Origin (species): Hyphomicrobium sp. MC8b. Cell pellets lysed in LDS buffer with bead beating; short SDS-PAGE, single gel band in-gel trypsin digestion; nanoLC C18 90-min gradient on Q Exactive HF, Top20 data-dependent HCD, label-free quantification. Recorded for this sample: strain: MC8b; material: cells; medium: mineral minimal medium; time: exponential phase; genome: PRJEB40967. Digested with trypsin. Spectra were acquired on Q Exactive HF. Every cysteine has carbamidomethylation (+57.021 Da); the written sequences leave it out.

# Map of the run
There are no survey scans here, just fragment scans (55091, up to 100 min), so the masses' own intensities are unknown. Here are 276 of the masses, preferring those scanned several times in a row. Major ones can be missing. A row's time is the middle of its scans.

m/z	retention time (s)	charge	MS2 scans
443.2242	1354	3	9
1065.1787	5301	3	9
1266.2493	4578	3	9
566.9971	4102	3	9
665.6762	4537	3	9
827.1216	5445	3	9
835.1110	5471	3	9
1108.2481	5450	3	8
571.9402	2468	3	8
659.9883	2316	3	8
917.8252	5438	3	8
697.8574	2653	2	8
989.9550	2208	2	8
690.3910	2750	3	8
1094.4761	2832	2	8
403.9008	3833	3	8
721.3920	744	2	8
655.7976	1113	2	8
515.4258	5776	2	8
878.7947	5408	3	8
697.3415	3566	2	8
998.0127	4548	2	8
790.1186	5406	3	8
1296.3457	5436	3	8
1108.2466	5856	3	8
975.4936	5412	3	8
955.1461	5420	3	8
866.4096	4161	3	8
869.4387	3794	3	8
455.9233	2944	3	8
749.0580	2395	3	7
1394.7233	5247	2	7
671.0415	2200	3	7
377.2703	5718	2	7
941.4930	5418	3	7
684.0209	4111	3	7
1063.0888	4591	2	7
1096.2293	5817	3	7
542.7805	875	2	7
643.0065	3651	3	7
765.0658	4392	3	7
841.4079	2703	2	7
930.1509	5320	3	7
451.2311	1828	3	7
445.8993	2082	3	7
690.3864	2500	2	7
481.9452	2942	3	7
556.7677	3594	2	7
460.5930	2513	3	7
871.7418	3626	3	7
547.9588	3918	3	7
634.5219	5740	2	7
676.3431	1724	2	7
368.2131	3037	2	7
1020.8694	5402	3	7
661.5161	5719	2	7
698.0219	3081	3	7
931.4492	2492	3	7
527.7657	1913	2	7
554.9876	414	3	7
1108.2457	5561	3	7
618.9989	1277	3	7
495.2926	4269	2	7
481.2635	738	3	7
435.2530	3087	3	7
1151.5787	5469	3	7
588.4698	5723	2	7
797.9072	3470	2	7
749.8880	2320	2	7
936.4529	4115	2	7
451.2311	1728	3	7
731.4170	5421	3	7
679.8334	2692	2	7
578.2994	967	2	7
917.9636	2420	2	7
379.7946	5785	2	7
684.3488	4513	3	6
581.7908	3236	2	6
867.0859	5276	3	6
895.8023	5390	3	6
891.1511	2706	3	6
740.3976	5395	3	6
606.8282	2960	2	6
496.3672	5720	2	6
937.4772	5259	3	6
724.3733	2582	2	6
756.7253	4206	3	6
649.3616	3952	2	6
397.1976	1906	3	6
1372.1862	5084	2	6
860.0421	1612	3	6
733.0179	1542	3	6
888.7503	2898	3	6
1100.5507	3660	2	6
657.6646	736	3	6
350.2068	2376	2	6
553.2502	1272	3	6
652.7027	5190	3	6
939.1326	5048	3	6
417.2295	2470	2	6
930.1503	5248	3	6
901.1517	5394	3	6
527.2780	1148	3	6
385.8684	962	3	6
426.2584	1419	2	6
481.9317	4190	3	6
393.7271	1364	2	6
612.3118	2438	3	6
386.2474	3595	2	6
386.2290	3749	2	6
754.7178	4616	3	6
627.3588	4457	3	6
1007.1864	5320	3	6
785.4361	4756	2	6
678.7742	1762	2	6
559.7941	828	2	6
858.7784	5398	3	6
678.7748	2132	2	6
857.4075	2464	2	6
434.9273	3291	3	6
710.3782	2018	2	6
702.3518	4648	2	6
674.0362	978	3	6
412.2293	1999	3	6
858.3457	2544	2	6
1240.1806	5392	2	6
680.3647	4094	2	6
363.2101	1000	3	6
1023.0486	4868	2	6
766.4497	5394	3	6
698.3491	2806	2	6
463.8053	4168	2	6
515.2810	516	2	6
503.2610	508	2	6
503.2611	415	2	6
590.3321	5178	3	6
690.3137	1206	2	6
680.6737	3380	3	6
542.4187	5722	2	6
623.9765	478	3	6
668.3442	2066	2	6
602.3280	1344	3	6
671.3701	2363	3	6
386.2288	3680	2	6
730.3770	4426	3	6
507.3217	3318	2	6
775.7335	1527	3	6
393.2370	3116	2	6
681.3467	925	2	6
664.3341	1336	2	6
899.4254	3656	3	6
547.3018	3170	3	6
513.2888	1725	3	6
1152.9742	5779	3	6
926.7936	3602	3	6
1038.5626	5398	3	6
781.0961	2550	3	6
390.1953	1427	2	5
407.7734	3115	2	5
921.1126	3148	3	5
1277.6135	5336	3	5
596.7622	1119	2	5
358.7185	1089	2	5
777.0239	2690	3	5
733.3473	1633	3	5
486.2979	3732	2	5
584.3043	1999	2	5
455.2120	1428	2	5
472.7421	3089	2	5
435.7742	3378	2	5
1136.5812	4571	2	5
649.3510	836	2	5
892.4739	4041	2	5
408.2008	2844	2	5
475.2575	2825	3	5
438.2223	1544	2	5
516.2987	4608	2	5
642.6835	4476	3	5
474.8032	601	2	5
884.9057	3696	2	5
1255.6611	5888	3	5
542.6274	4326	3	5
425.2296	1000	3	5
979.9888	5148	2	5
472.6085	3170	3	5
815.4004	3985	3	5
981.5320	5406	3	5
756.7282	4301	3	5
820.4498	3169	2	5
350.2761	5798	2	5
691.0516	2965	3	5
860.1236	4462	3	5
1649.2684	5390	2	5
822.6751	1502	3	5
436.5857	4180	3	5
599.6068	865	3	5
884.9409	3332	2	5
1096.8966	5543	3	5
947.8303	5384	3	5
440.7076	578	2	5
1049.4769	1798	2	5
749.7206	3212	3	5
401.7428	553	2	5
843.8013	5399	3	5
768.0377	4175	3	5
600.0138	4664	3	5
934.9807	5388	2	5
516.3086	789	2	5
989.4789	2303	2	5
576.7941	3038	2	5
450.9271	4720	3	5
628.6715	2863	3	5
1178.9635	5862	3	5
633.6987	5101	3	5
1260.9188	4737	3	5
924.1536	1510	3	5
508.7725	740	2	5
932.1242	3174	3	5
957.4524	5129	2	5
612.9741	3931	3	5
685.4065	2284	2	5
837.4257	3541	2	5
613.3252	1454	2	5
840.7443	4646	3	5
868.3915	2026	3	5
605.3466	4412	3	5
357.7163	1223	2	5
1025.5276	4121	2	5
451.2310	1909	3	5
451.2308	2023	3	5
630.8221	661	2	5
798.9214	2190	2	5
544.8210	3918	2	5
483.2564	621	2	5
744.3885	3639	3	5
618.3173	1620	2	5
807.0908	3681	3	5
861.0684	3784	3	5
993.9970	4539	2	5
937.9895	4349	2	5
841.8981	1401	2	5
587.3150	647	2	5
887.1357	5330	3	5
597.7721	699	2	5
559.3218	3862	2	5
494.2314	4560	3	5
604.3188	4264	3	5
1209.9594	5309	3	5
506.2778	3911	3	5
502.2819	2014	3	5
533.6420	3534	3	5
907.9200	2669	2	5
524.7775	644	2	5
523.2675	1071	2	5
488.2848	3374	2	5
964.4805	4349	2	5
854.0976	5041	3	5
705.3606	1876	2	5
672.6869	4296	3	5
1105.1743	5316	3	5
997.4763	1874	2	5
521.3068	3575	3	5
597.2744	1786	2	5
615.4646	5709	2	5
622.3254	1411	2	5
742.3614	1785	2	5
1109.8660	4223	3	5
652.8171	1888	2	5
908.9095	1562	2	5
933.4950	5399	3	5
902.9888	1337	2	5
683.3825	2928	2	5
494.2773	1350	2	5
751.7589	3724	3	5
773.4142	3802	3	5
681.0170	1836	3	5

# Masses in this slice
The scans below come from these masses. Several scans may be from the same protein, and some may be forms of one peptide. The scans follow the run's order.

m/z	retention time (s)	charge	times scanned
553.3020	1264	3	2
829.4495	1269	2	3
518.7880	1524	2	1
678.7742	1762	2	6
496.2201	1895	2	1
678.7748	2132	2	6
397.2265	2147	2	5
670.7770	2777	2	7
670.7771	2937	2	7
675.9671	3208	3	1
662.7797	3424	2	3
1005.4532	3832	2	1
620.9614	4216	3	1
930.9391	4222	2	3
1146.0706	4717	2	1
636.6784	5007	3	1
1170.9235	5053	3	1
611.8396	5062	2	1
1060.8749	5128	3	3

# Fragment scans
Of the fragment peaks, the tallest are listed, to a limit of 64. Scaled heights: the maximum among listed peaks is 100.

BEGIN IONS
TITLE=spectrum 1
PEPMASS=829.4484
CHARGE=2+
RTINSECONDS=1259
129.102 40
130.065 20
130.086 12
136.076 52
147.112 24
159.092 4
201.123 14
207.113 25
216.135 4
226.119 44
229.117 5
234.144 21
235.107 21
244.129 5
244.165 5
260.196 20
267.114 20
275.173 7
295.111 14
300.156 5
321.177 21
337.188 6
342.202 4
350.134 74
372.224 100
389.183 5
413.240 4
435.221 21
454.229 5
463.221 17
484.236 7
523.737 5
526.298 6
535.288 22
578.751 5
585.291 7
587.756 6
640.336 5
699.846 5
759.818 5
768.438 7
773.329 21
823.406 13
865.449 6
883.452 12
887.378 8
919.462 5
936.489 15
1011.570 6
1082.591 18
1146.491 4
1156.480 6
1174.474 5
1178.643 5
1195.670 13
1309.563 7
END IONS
Proposed sequence: YADILAKDKNHEIK - 99%
From: Serine--glyoxylate aminotransferase (SAMN04488557_3114, A0A1I7NRR5, Hyphomicrobium facile)
Identified fragments: y1-H2O (129.102); y1-NH3 (130.086); immonium Y (136.076); y1 (147.112); a2 (207.113); b2 (235.107); y2 (260.196); ADI internal (300.156); DIL internal (342.202); b3 (350.134); KDK internal (372.224); ADIL internal (413.240); a4 (435.221); b4 (463.221); y4 (526.298); y5 (640.336); b12²⁺ (699.846); y6 (768.438); y7-H2O (865.449); y7 (883.452); y8 (1011.570); y9 (1082.591); y10-NH3 (1178.643); y10 (1195.670)

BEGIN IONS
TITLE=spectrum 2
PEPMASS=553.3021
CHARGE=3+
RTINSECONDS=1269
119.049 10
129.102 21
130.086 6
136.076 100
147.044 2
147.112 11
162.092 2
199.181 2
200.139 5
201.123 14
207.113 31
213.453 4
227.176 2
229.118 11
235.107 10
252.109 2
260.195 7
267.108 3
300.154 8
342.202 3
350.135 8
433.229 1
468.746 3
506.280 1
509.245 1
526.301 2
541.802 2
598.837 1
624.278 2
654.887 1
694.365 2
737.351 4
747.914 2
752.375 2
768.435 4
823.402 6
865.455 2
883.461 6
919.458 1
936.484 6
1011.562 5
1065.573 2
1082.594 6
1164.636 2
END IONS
Same neutral mass as scan 1, at another charge and at about the same time. Shared peaks include scan 1's b3, y1, y2, y4, y6, y7, y8 and y9.
Proposed sequence: YADILAKDKNHEIK - 99%
From: Serine--glyoxylate aminotransferase (SAMN04488557_3114, A0A1I7NRR5, Hyphomicrobium facile)
Identified fragments: y1-H2O (129.102); y1-NH3 (130.086); immonium Y (136.076); y1 (147.112); IL-CO internal (199.181); AK internal (200.139); DI-CO internal (201.123); a2 (207.113); IL internal (227.176); DI internal (229.118); b2 (235.107); NH internal (252.109); y2 (260.195); HE internal (267.108); ADI internal (300.154); DIL internal (342.202); b3 (350.135); y7-H2O²⁺ (433.229); y8²⁺ (506.280); KNHE internal (509.245); y4 (526.301); y9²⁺ (541.802); y11²⁺ (654.887); y13²⁺ (747.914); y6 (768.435); y7-H2O (865.455); y7 (883.461); y8 (1011.562); y9-NH3 (1065.573); y9 (1082.594)

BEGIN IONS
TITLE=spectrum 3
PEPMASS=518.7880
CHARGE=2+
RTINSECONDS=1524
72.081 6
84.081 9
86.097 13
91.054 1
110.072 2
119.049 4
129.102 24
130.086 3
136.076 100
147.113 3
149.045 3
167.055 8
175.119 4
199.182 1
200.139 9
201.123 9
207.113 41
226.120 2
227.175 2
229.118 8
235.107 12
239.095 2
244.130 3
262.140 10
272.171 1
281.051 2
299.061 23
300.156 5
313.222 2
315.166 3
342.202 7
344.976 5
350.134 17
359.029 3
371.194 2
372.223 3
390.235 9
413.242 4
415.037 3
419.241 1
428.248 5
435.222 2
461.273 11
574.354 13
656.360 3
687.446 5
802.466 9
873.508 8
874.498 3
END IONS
Relative to scan 1, the neutral mass is about 621.32 Da lighter. The peaks in common include that scan's b2, b3 and y1. Shifted by that mass: that scan's y7 to 262.140 (y2 here), y9 to 461.273 (y4 here), y10 to 574.354 (y5 here).
Proposed sequence: YADILAKDK - 99%
From: Serine--glyoxylate aminotransferase (SAMN04488557_3114, A0A1I7NRR5, Hyphomicrobium facile)
Identified fragments: immonium K-NH3 (84.081); immonium L/I (86.097); y1-H2O (129.102); y1-NH3 (130.086); immonium Y (136.076); y1 (147.113); IL-CO internal (199.182); AK internal (200.139); DI-CO internal (201.123); a2 (207.113); IL internal (227.175); DI internal (229.118); b2 (235.107); y2-H2O (244.130); y2 (262.140); ADI internal (300.156); LAK internal (313.222); AKD internal (315.166); DIL internal (342.202); b3 (350.134); y3-H2O (372.223); y3 (390.235); ADIL internal (413.242); y8-H2O²⁺ (428.248); y4 (461.273); y5 (574.354); y6 (687.446); y7 (802.466); y8 (873.508)

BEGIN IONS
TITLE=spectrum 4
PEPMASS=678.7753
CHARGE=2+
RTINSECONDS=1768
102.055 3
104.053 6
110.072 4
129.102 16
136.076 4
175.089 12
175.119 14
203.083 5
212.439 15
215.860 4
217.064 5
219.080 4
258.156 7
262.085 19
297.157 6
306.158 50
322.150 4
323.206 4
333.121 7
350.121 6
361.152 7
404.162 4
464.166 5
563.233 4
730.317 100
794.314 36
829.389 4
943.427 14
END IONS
Proposed sequence: M(ox)AMNVPM(ox)EDMR - 50%; alternatively MAM(ox)NVPM(ox)EDMR - 45%
The doubt is over which residue is modified.
From: Serine--glyoxylate aminotransferase (SAMN04488557_3114, A0A1I7NRR5, Hyphomicrobium facile)
Identified fragments under the best match: immonium E (102.055); immonium M (104.053); y1 (175.119); b2 (219.080); y2 (306.158); b3 (350.121); y3-NH3 (404.162); b4 (464.166); b5 (563.233); y6-CH4SO (730.317); y6 (794.314); y7-CH4SO (829.389); y8-CH4SO (943.427)

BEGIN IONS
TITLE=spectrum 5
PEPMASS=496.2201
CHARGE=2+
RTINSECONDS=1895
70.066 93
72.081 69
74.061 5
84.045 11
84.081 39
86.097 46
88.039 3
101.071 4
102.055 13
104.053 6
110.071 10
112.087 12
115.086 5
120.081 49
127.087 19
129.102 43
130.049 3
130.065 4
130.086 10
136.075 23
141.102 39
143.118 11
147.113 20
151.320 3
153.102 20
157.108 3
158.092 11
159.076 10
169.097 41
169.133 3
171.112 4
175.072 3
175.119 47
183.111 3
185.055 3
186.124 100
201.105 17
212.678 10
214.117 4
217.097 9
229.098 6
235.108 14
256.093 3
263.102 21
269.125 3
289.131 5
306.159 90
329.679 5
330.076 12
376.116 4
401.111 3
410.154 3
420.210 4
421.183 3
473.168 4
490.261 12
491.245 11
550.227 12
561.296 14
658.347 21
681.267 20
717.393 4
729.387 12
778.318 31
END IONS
Proposed sequence: NVPMEDMR - 99%
From: Serine--glyoxylate aminotransferase (SAMN04488557_3114, A0A1I7NRR5, Hyphomicrobium facile)
Identified fragments: immonium P (70.066); immonium V (72.081); immonium E-H2O (84.045); immonium D (88.039); immonium E (102.055); immonium M (104.053); immonium R-NH3 (112.087); y1-H2O (157.108); y1-NH3 (158.092); y1 (175.119); a2 (186.124); PM-CO internal (201.105); b2 (214.117); PM internal (229.098); y2-NH3 (289.131); y2 (306.159); MED internal (376.116); y3 (421.183); PMED internal (473.168); y4 (550.227); y5 (681.267); y6 (778.318)

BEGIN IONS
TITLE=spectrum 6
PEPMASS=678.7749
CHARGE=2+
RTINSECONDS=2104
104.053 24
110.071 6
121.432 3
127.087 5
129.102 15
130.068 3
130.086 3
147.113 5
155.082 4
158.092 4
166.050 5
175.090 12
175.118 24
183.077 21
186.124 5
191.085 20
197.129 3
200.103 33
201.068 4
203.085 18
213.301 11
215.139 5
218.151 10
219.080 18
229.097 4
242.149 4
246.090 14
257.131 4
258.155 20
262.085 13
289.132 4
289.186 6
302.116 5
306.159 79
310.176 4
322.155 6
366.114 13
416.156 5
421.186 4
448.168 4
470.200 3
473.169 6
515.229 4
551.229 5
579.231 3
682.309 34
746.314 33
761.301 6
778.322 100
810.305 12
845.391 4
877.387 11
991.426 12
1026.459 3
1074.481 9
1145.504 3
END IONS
Against scan 5, this peptide measures about 365.11 Da heavier. Recurring here: that scan's y1, y2, y3 and y6. Moved by the same mass: that scan's b2 to 579.231 (b5 here).
Proposed sequence: M(ox)AM(ox)NVPMEDMR - 99%
From: Serine--glyoxylate aminotransferase (SAMN04488557_3114, A0A1I7NRR5, Hyphomicrobium facile)
Identified fragments: immonium M (104.053); b2-CH4SO (155.082); y1-NH3 (158.092); y1 (175.118); a2 (191.085); VP internal (197.129); b2-H2O (201.068); b2 (219.080); M(ox)N internal (262.085); y2-NH3 (289.132); b3-CH4SO (302.116); y2 (306.159); b3 (366.114); b4-CH4SO (416.156); y3 (421.186); PMED internal (473.169); b5-CH4SO (515.229); a5 (551.229); b5 (579.231); y6-NH3 (761.301); y6 (778.322); y7 (877.387); y8 (991.426); y10-CH4SO (1145.504)

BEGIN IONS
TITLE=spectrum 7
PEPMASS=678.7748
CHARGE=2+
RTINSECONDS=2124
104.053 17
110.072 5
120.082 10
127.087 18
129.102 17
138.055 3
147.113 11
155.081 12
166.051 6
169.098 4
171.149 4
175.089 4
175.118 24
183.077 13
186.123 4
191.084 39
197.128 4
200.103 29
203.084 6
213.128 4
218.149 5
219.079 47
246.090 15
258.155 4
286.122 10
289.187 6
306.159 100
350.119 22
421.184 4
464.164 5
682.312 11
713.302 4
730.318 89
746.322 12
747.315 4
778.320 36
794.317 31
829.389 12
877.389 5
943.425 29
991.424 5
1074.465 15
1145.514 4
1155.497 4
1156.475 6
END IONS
Same precursor as scan 6 and at about the same time. Shared peaks include scan 6's b2, y1, y2, y3, y6, y7 and y8.
Proposed sequence: M(ox)AM(ox)NVPMEDMR - 95%
From: Serine--glyoxylate aminotransferase (SAMN04488557_3114, A0A1I7NRR5, Hyphomicrobium facile)
Identified fragments: immonium M (104.053); b2-CH4SO (155.081); y1 (175.118); a2 (191.084); b2 (219.079); y2 (306.159); y3 (421.184); y6 (778.320); y7 (877.389); y8 (991.424); y9-CH4SO (1074.465)

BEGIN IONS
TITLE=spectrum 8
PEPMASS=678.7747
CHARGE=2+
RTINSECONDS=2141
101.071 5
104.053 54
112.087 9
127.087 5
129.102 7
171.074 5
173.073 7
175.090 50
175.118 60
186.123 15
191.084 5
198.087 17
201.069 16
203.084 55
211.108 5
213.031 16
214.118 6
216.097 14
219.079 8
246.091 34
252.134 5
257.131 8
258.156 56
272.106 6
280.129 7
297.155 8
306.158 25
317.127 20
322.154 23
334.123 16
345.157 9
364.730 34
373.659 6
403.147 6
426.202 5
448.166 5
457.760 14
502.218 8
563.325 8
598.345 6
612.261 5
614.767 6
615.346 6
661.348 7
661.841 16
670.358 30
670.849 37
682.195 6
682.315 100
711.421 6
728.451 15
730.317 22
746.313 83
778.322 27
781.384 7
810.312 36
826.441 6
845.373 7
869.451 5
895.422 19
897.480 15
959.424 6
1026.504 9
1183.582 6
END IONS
Proposed sequence: MAMNVPM(ox)EDM(ox)R - 99%
From: Serine--glyoxylate aminotransferase (SAMN04488557_3114, A0A1I7NRR5, Hyphomicrobium facile)
Identified fragments: immonium M (104.053); immonium R-NH3 (112.087); a2 (175.090); y1 (175.118); b2 (203.084); y2-CH4SO (258.156); AMN internal (317.127); y2 (322.154); b3 (334.123); MNV internal (345.157); b4 (448.166); y6-CH4SO (746.313); y6 (810.312); y8-CH4SO (959.424)

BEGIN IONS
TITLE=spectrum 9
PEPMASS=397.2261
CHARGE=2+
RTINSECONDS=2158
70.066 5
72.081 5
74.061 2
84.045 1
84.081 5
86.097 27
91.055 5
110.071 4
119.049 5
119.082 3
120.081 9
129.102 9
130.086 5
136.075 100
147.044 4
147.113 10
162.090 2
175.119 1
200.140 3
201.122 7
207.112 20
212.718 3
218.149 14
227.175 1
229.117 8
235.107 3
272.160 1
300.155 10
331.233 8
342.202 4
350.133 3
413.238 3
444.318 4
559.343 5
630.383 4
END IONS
Relative to scan 3, this peptide measures about 243.12 Da lighter. The peaks in common include that scan's b2, b3 and y1. Shifted by that mass: that scan's y4 to 218.149 (y2 here), y5 to 331.233 (y3 here), y6 to 444.318 (y4 here), y7 to 559.343 (y5 here), y8 to 630.383 (y6 here).
Proposed sequence: YADILAK - 99%
From: Serine--glyoxylate aminotransferase (SAMN04488557_3114, A0A1I7NRR5, Hyphomicrobium facile)
Identified fragments: immonium K-NH3 (84.081); immonium L/I (86.097); y1-H2O (129.102); y1-NH3 (130.086); immonium Y (136.075); y1 (147.113); y2-H2O (200.140); y2-NH3 (201.122); a2 (207.112); y2 (218.149); IL internal (227.175); DI internal (229.117); b2 (235.107); ADI internal (300.155); y3 (331.233); DIL internal (342.202); b3 (350.133); ADIL internal (413.238); y4 (444.318); y5 (559.343); y6 (630.383)

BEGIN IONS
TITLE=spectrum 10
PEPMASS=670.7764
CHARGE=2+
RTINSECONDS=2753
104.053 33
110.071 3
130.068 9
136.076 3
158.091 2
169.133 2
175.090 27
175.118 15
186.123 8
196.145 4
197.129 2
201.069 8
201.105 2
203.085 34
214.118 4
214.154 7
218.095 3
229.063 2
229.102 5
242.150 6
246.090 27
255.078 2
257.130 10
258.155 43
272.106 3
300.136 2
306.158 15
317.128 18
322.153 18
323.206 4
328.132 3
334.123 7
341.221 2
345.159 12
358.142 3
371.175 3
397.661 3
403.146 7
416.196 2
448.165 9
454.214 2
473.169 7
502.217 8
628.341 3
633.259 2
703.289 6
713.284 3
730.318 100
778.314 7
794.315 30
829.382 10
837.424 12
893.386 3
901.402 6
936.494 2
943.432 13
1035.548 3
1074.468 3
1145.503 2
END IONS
Relative to scan 8, this peptide measures about 16.00 Da lighter. The peaks in common include scan 8's b2, b3, b4 and y1. Moved by the same mass: scan 8's y2 to 306.158, y6 to 794.315.
Proposed sequence: MAMNVPM(ox)EDMR - 80%; alternatively MAMNVPMEDM(ox)R - 20%
The doubt is over which residue is modified.
From: Serine--glyoxylate aminotransferase (SAMN04488557_3114, A0A1I7NRR5, Hyphomicrobium facile)
Identified fragments under the best match: immonium M (104.053); y1-NH3 (158.091); a2 (175.090); y1 (175.118); b2 (203.085); y2 (306.158); AMN internal (317.128); b3 (334.123); MNV internal (345.159); y6²⁺ (397.661); AMNV internal (416.196); b4 (448.165); y5-CH4SO (633.259); y6-CH4SO (730.318); y6 (794.315); y7-CH4SO (829.382); y7 (893.386); y8-CH4SO (943.432); y9-CH4SO (1074.468); y10-CH4SO (1145.503)

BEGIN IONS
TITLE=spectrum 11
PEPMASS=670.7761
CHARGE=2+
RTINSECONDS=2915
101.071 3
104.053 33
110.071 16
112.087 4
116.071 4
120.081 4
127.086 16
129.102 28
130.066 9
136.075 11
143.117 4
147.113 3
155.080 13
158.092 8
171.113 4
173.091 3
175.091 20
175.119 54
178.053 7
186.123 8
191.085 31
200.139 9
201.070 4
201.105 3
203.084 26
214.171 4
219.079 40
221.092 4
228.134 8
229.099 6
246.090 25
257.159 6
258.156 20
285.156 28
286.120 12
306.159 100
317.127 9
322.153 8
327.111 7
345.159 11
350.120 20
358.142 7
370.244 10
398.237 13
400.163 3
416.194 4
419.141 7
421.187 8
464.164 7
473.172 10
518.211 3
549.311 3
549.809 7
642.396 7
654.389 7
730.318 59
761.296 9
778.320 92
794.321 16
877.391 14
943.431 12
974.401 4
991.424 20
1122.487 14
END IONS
Against scan 7, the neutral mass is about 16.00 Da lighter. Shared peaks include scan 7's b2, y1, y2, y3, y6, y7 and y8.
Proposed sequence: M(ox)AMNVPMEDMR - 98%
From: Serine--glyoxylate aminotransferase (SAMN04488557_3114, A0A1I7NRR5, Hyphomicrobium facile)
Identified fragments: immonium M (104.053); immonium R-NH3 (112.087); b2-CH4SO (155.080); y1-NH3 (158.092); AM-CO internal (175.091); y1 (175.119); a2 (191.085); b2-H2O (201.070); PM-CO internal (201.105); AM internal (203.084); b2 (219.079); PM internal (229.099); MN internal (246.090); b3-CH4SO (286.120); y2 (306.159); AMN internal (317.127); MNV internal (345.159); b3 (350.120); PME internal (358.142); b4-CH4SO (400.163); AMNV internal (416.194); y3 (421.187); b4 (464.164); PMED internal (473.172); y6-NH3 (761.296); y6 (778.320); y7 (877.391); y8-NH3 (974.401); y8 (991.424)

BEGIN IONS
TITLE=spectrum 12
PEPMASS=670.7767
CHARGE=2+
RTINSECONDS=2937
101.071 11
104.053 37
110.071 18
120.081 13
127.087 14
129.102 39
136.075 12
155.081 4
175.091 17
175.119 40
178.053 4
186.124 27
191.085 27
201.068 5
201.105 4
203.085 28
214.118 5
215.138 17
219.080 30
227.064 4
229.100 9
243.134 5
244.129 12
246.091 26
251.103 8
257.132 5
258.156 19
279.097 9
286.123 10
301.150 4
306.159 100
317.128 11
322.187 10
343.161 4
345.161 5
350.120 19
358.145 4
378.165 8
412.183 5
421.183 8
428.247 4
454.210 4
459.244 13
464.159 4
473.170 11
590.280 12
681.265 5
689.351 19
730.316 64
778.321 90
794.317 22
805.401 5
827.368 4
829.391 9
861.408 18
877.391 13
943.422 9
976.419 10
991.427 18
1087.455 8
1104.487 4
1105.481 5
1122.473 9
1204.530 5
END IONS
The same precursor as scan 11 and at about the same time. Shared peaks include scan 11's b3, b4, y1, y2, y3, y6, y7 and y8.
Proposed sequence: M(ox)AMNVPMEDMR - 98%
From: Serine--glyoxylate aminotransferase (SAMN04488557_3114, A0A1I7NRR5, Hyphomicrobium facile)
Identified fragments: immonium M (104.053); b2-CH4SO (155.081); AM-CO internal (175.091); y1 (175.119); NV-CO internal (186.124); a2 (191.085); b2-H2O (201.068); PM-CO internal (201.105); AM internal (203.085); NV internal (214.118); b2 (219.080); PM internal (229.100); MN internal (246.091); b3-CH4SO (286.123); y2 (306.159); AMN internal (317.128); MNV internal (345.161); b3 (350.120); PME internal (358.145); y3 (421.183); b4 (464.159); PMED internal (473.170); y5 (681.265); y6 (778.321); y7 (877.391); y8 (991.427); y9 (1122.473)

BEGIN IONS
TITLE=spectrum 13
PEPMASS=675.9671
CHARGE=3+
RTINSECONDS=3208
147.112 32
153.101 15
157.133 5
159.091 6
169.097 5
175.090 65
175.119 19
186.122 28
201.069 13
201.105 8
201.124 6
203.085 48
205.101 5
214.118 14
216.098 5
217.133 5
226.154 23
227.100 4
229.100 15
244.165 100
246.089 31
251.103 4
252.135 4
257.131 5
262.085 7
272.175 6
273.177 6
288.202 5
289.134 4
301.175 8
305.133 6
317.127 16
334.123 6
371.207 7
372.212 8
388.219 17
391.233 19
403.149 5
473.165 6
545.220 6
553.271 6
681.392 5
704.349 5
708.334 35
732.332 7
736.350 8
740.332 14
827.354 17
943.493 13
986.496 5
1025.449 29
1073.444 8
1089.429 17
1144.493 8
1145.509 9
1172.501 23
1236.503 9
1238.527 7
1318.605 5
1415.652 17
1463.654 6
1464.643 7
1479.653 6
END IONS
Proposed sequence: MAMNVPMEDM(ox)RSPEFPK - 45%; alternatively MAMNVPM(ox)EDMRSPEFPK - 40%; alternatively anything else - 15%
The doubt is over which residue is modified.
From: Serine--glyoxylate aminotransferase (SAMN04488557_3114, A0A1I7NRR5, Hyphomicrobium facile)
Identified fragments under the best match: y1 (147.112); a2 (175.090); b2 (203.085); y2-H2O (226.154); y2 (244.165); AMN internal (317.127); b3 (334.123); y3 (391.233); PMED internal (473.165); y12-CH4SO²⁺ (708.334); y12²⁺ (740.332); y8-CH4SO (943.493); y11-CH4SO (1318.605); y12-CH4SO (1415.652); y12 (1479.653)

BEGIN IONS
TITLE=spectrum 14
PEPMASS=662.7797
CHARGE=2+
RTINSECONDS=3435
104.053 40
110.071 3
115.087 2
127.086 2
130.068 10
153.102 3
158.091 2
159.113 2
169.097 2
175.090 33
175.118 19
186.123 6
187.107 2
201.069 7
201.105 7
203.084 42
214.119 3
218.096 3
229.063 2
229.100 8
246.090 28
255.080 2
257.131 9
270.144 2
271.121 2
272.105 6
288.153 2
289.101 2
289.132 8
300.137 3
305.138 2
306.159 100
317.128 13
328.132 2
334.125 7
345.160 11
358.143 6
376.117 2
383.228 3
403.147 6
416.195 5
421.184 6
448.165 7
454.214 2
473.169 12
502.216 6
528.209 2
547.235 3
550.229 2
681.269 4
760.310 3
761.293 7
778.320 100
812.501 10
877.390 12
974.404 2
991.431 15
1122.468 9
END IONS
Compared with scan 11, the neutral mass is about 15.99 Da lighter. The peaks in common include that scan's y1, y2, y3, y6, y7 and y8. Moved by the same mass: scan 11's b2 to 203.084, b3 to 334.125, b4 to 448.165.
Proposed sequence: MAMNVPMEDMR - 99%
From: Serine--glyoxylate aminotransferase (SAMN04488557_3114, A0A1I7NRR5, Hyphomicrobium facile)
Identified fragments: immonium M (104.053); y1-NH3 (158.091); a2 (175.090); y1 (175.118); NV-CO internal (186.123); PM-CO internal (201.105); b2 (203.084); NV internal (214.119); MN-CO internal (218.096); PM internal (229.100); MN internal (246.090); y2-NH3 (289.132); y2 (306.159); AMN internal (317.128); b3 (334.125); MNV internal (345.160); PME internal (358.143); MED internal (376.117); AMNV internal (416.195); y3 (421.184); b4 (448.165); PMED internal (473.169); b5 (547.235); y4 (550.229); y5 (681.269); y6-H2O (760.310); y6-NH3 (761.293); y6 (778.320); y7 (877.390); y8-NH3 (974.404); y8 (991.431); y9 (1122.468)

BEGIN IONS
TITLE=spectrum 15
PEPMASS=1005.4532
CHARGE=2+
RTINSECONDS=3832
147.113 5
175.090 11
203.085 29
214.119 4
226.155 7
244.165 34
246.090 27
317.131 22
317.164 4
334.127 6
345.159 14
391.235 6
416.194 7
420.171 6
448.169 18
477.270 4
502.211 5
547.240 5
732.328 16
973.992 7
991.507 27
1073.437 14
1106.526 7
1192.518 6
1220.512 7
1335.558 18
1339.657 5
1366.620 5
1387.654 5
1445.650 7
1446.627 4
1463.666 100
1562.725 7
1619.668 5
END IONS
Against scan 14, the neutral mass is about 685.35 Da heavier. Shared peaks include scan 14's b2, b3, b4 and b5. Shifted by that mass: that scan's y2 to 991.507 (y8 here), y3 to 1106.526 (y9 here), y5 to 1366.620 (y11 here), y6 to 1463.666 (y12 here), y7 to 1562.725 (y13 here).
Proposed sequence: MAMNVPMEDMRSPEFPK - 99%
From: Serine--glyoxylate aminotransferase (SAMN04488557_3114, A0A1I7NRR5, Hyphomicrobium facile)
Identified fragments: y1 (147.113); a2 (175.090); b2 (203.085); NV internal (214.119); y2-H2O (226.155); y2 (244.165); MN internal (246.090); AMN internal (317.131); b3 (334.127); MNV internal (345.159); y3 (391.235); AMNV internal (416.194); a4 (420.171); b4 (448.169); b5 (547.240); y12²⁺ (732.328); y8 (991.507); y9 (1106.526); y11 (1366.620); y12-H2O (1445.650); y12-NH3 (1446.627); y12 (1463.666); y13 (1562.725); b14 (1619.668)

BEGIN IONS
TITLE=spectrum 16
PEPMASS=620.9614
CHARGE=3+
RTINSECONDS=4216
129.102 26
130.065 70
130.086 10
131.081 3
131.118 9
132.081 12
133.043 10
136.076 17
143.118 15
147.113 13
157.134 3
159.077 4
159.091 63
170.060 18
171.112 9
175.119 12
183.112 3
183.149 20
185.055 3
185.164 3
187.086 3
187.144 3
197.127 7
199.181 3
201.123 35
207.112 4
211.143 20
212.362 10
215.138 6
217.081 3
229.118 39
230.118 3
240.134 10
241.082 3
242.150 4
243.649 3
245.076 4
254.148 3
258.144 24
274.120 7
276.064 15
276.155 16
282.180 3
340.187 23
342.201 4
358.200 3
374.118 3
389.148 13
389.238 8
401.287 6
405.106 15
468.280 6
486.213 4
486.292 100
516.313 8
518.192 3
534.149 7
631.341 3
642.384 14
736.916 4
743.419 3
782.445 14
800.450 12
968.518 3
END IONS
Proposed sequence: VELCDEEWGTGVPLEK - 99%
From: Serine--glyoxylate aminotransferase (SAMN04488557_3114, A0A1I7NRR5, Hyphomicrobium facile)
Identified fragments: y1-H2O (129.102); y1-NH3 (130.086); GT-CO internal (131.081); immonium C(cam) (133.043); y1 (147.113); GT internal (159.077); immonium W (159.091); PL-CO internal (183.149); VP internal (197.127); a2 (201.123); PL internal (211.143); DE-CO internal (217.081); b2 (229.118); y4²⁺ (243.649); DE internal (245.076); GVP internal (254.148); y2-H2O (258.144); LC internal (274.120); CD internal (276.064); y2 (276.155); PLE internal (340.187); b3 (342.201); DEE internal (374.118); LCD internal (389.148); y3 (389.238); CDE internal (405.106); y4-H2O (468.280); y4 (486.292); ELCD internal (518.192); CDEE internal (534.149); y6 (642.384); y7 (743.419); y8-H2O (782.445); y8 (800.450); y9-H2O (968.518)

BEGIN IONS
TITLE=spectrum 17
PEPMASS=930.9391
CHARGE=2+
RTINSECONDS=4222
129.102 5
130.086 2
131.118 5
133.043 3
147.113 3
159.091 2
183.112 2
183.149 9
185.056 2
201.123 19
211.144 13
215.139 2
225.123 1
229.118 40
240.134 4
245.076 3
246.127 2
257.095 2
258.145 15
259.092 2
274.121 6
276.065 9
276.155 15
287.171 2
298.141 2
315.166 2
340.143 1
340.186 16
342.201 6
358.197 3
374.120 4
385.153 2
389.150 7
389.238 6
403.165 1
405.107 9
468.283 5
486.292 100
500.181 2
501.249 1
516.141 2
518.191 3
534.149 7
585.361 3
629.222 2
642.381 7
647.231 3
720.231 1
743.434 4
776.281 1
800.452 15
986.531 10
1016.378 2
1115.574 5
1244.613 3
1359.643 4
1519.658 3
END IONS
The same neutral mass as scan 16, in a different charge state and at about the same time. Recurring here: scan 16's b3, y1, y2, y3, y4, y6, y7 and y8.
Proposed sequence: VELCDEEWGTGVPLEK - 99%
From: Serine--glyoxylate aminotransferase (SAMN04488557_3114, A0A1I7NRR5, Hyphomicrobium facile)
Identified fragments: y1-H2O (129.102); y1-NH3 (130.086); immonium C(cam) (133.043); y1 (147.113); immonium W (159.091); PL-CO internal (183.149); a2 (201.123); PL internal (211.144); b2 (229.118); DE internal (245.076); LC-CO internal (246.127); y2-H2O (258.145); EE internal (259.092); LC internal (274.121); CD internal (276.065); y2 (276.155); GTGV internal (315.166); PLE internal (340.186); b3 (342.201); DEE internal (374.120); ELC-H2O internal (385.153); LCD internal (389.150); y3 (389.238); ELC internal (403.165); CDE internal (405.107); y4-H2O (468.283); y4 (486.292); ELCD internal (518.191); CDEE internal (534.149); y5 (585.361); y6 (642.381); y7 (743.434); y8 (800.452); y9 (986.531); y10 (1115.574); y11 (1244.613); y12 (1359.643); y13 (1519.658)

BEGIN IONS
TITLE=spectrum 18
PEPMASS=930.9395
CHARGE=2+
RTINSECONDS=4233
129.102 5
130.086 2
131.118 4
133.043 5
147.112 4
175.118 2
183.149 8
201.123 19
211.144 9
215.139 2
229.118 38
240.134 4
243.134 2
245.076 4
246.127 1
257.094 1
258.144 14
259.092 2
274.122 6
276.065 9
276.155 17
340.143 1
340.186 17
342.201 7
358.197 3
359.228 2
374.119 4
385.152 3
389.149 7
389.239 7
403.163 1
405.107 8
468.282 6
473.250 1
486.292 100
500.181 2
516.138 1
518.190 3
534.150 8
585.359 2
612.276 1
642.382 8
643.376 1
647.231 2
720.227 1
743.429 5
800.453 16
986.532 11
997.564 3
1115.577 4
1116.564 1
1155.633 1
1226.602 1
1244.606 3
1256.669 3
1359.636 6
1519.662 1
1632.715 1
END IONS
Same precursor as scan 17 and at about the same time. The peaks in common include that scan's y6, y7, y8, y9, y10, y11, y12 and y13.
Proposed sequence: VELCDEEWGTGVPLEK - 99%
From: Serine--glyoxylate aminotransferase (SAMN04488557_3114, A0A1I7NRR5, Hyphomicrobium facile)
Identified fragments: y1-H2O (129.102); y1-NH3 (130.086); immonium C(cam) (133.043); y1 (147.112); PL-CO internal (183.149); a2 (201.123); PL internal (211.144); EL-CO internal (215.139); b2 (229.118); EL internal (243.134); DE internal (245.076); LC-CO internal (246.127); y2-H2O (258.144); EE internal (259.092); LC internal (274.122); CD internal (276.065); y2 (276.155); PLE internal (340.186); b3 (342.201); DEE internal (374.119); ELC-H2O internal (385.152); LCD internal (389.149); y3 (389.239); ELC internal (403.163); CDE internal (405.107); y4-H2O (468.282); y4 (486.292); ELCD internal (518.190); CDEE internal (534.150); y5 (585.359); y6 (642.382); y7 (743.429); y8 (800.453); y9 (986.532); y10 (1115.577); y11-H2O (1226.602); y11 (1244.606); y12 (1359.636); y13 (1519.662)

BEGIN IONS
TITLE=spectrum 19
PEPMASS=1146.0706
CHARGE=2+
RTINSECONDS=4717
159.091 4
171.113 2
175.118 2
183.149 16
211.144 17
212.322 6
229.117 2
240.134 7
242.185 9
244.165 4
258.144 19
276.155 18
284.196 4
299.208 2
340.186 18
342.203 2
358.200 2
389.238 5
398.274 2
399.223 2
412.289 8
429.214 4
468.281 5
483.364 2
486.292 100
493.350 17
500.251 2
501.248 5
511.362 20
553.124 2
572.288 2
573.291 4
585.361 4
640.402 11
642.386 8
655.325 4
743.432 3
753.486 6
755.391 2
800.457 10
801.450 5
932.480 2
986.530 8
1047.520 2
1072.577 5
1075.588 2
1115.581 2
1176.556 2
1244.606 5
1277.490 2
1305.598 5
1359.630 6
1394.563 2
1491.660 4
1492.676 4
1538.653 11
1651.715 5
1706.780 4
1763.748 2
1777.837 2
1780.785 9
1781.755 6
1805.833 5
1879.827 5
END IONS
Proposed sequence: MGLKVELCDEEWGTGVPLEK at M+1 - 90%
From: Serine--glyoxylate aminotransferase (SAMN04488557_3114, A0A1I7NRR5, Hyphomicrobium facile)
Identified fragments: immonium W (159.091); GL internal (171.113); PL-CO internal (183.149); PL internal (211.144); VE internal (229.117); LK internal (242.185); y2-H2O (258.144); y2 (276.155); GLK internal (299.208); PLE internal (340.186); VEL internal (342.203); y3 (389.238); GLKV internal (398.274); y4-H2O (468.281); y4 (486.292); y5 (585.361); y6 (642.386); y7 (743.432); y8 (800.457); y9 (986.530); y10 (1115.581); y11 (1244.606); y12 (1359.630)

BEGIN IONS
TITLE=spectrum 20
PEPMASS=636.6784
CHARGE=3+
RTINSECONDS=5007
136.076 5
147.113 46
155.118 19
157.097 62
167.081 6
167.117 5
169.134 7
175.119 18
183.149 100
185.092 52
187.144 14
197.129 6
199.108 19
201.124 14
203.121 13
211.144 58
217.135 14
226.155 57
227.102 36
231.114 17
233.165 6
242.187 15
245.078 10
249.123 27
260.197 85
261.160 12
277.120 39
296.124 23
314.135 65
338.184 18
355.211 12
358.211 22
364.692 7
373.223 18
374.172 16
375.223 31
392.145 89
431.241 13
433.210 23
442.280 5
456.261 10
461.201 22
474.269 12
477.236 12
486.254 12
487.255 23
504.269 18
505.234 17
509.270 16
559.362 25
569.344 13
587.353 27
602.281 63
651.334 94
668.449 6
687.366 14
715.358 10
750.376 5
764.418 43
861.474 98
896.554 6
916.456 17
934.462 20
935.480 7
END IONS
Proposed sequence: no reliable match

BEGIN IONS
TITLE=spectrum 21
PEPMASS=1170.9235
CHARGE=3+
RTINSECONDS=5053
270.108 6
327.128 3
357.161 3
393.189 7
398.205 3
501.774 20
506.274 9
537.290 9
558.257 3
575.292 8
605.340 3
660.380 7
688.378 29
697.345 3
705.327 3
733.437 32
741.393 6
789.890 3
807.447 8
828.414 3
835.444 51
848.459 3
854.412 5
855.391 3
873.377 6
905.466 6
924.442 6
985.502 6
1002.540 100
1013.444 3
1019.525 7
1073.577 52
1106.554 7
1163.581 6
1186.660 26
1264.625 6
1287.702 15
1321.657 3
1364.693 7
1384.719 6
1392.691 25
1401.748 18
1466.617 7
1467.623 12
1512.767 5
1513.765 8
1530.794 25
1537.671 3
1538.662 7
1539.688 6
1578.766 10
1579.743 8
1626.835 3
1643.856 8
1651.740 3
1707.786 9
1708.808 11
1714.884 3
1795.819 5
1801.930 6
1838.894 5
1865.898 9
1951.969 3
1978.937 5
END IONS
Proposed sequence: DGRVFIFPSSGTGAWESAIENTLAVGDKVLMSR - 99%
From: Serine--glyoxylate aminotransferase (SAMN04488557_3114, A0A1I7NRR5, Hyphomicrobium facile)
Identified fragments: y3 (393.189); y4 (506.274); b5-NH3 (558.257); b5 (575.292); y5 (605.340); a6 (660.380); b6 (688.378); y6 (733.437); b15²⁺ (789.890); a7 (807.447); b7 (835.444); y7 (848.459); b16²⁺ (854.412); b18-H2O²⁺ (924.442); b9 (1019.525); b10 (1106.554); b11 (1163.581); b12 (1264.625); b13 (1321.657); a14 (1364.693); b14 (1392.691); b15 (1578.766); b16 (1707.786); b18 (1865.898); b19 (1978.937)

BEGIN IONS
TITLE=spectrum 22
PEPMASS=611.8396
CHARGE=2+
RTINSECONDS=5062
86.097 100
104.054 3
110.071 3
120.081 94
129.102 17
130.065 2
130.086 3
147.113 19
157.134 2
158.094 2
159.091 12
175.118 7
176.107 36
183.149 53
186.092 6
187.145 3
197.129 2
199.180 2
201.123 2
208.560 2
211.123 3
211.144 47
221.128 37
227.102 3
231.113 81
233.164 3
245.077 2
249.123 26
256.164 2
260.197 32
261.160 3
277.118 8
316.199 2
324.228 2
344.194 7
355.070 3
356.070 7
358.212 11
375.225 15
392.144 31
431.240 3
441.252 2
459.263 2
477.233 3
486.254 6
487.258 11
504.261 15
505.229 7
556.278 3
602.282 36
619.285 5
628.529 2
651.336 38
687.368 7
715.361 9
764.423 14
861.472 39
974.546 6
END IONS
Proposed sequence: unassigned

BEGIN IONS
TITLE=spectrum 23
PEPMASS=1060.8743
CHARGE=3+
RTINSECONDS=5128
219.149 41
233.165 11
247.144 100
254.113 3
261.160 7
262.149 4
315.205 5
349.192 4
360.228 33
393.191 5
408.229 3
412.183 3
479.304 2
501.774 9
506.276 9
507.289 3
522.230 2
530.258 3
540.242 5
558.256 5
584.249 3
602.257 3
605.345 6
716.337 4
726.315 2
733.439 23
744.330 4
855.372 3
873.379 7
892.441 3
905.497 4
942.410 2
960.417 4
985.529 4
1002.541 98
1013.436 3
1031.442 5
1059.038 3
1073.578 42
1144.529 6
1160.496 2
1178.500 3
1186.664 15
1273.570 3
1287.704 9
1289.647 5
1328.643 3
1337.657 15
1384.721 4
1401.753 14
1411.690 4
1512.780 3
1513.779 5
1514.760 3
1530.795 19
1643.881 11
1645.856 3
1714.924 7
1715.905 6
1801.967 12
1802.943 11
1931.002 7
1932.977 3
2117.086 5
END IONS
Proposed sequence: VFIFPSSGTGAWESAIENTLAVGD(-h2o)KVLM(ox)SR - 65%; alternatively VFIFPSSGTGAWESAIENTLAVGDKVLM(ox)S(-h2o)R - 15%; alternatively anything else - 20%
The doubt is over which residue is modified.
From: Serine--glyoxylate aminotransferase (SAMN04488557_3114, A0A1I7NRR5, Hyphomicrobium facile), if the peptide is right
Identified fragments under the best match: a2 (219.149); FI-CO internal (233.165); b2 (247.144); VGD(-h2o) internal (254.113); FI internal (261.160); y2 (262.149); b3 (360.228); FIF internal (408.229); y9²⁺ (501.774); y9 (1002.541); y19²⁺ (1059.038); y10 (1073.578); y11 (1186.664); y12 (1287.704); y26-H2O²⁺ (1328.643); y26²⁺ (1337.657); y13-NH3 (1384.721); y13 (1401.753); y14-H2O (1512.780); y14-NH3 (1513.779); y14 (1530.795); y15 (1643.881); y16 (1714.924); y17 (1801.967); y18 (1931.002); y19 (2117.086)

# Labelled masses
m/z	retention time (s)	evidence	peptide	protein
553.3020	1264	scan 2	YADILAKDKNHEIK	Serine--glyoxylate aminotransferase (A0A1I7NRR5)
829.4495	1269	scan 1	YADILAKDKNHEIK	Serine--glyoxylate aminotransferase (A0A1I7NRR5)
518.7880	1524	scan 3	YADILAKDK	Serine--glyoxylate aminotransferase (A0A1I7NRR5)
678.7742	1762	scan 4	M(ox)AMNVPM(ox)EDMR (site uncertain)	Serine--glyoxylate aminotransferase (A0A1I7NRR5)
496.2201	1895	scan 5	NVPMEDMR	Serine--glyoxylate aminotransferase (A0A1I7NRR5)
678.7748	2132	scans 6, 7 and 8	M(ox)AM(ox)NVPMEDMR	Serine--glyoxylate aminotransferase (A0A1I7NRR5)
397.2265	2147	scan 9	YADILAK	Serine--glyoxylate aminotransferase (A0A1I7NRR5)
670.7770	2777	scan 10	MAMNVPM(ox)EDMR (site uncertain)	Serine--glyoxylate aminotransferase (A0A1I7NRR5)
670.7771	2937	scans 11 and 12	M(ox)AMNVPMEDMR	Serine--glyoxylate aminotransferase (A0A1I7NRR5)
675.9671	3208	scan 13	MAMNVPMEDM(ox)RSPEFPK (site uncertain)	Serine--glyoxylate aminotransferase (A0A1I7NRR5)
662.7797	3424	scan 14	MAMNVPMEDMR	Serine--glyoxylate aminotransferase (A0A1I7NRR5)
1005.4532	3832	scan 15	MAMNVPMEDMRSPEFPK	Serine--glyoxylate aminotransferase (A0A1I7NRR5)
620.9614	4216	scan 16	VELCDEEWGTGVPLEK	Serine--glyoxylate aminotransferase (A0A1I7NRR5)
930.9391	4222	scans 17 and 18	VELCDEEWGTGVPLEK	Serine--glyoxylate aminotransferase (A0A1I7NRR5)
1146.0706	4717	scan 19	MGLKVELCDEEWGTGVPLEK at M+1	Serine--glyoxylate aminotransferase (A0A1I7NRR5)
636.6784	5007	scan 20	not assigned	-
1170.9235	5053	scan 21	DGRVFIFPSSGTGAWESAIENTLAVGDKVLMSR	Serine--glyoxylate aminotransferase (A0A1I7NRR5)
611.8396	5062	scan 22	not assigned	-
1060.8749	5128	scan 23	VFIFPSSGTGAWESAIENTLAVGD(-h2o)KVLM(ox)SR (uncertain)	Serine--glyoxylate aminotransferase (A0A1I7NRR5), if the peptide is right

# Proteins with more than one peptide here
- Scans 1, 2, 3, 4, 5, 6, 7, 8, 9, 10, 11, 12, 13, 14, 15, 16, 17, 18, 19 and 21: 9 peptides of Serine--glyoxylate aminotransferase (SAMN04488557_3114, A0A1I7NRR5, Hyphomicrobium facile). These scans cover residues 21-37, 54-86 and 101-134 of its 405 residues. Scan 23 may belong here too.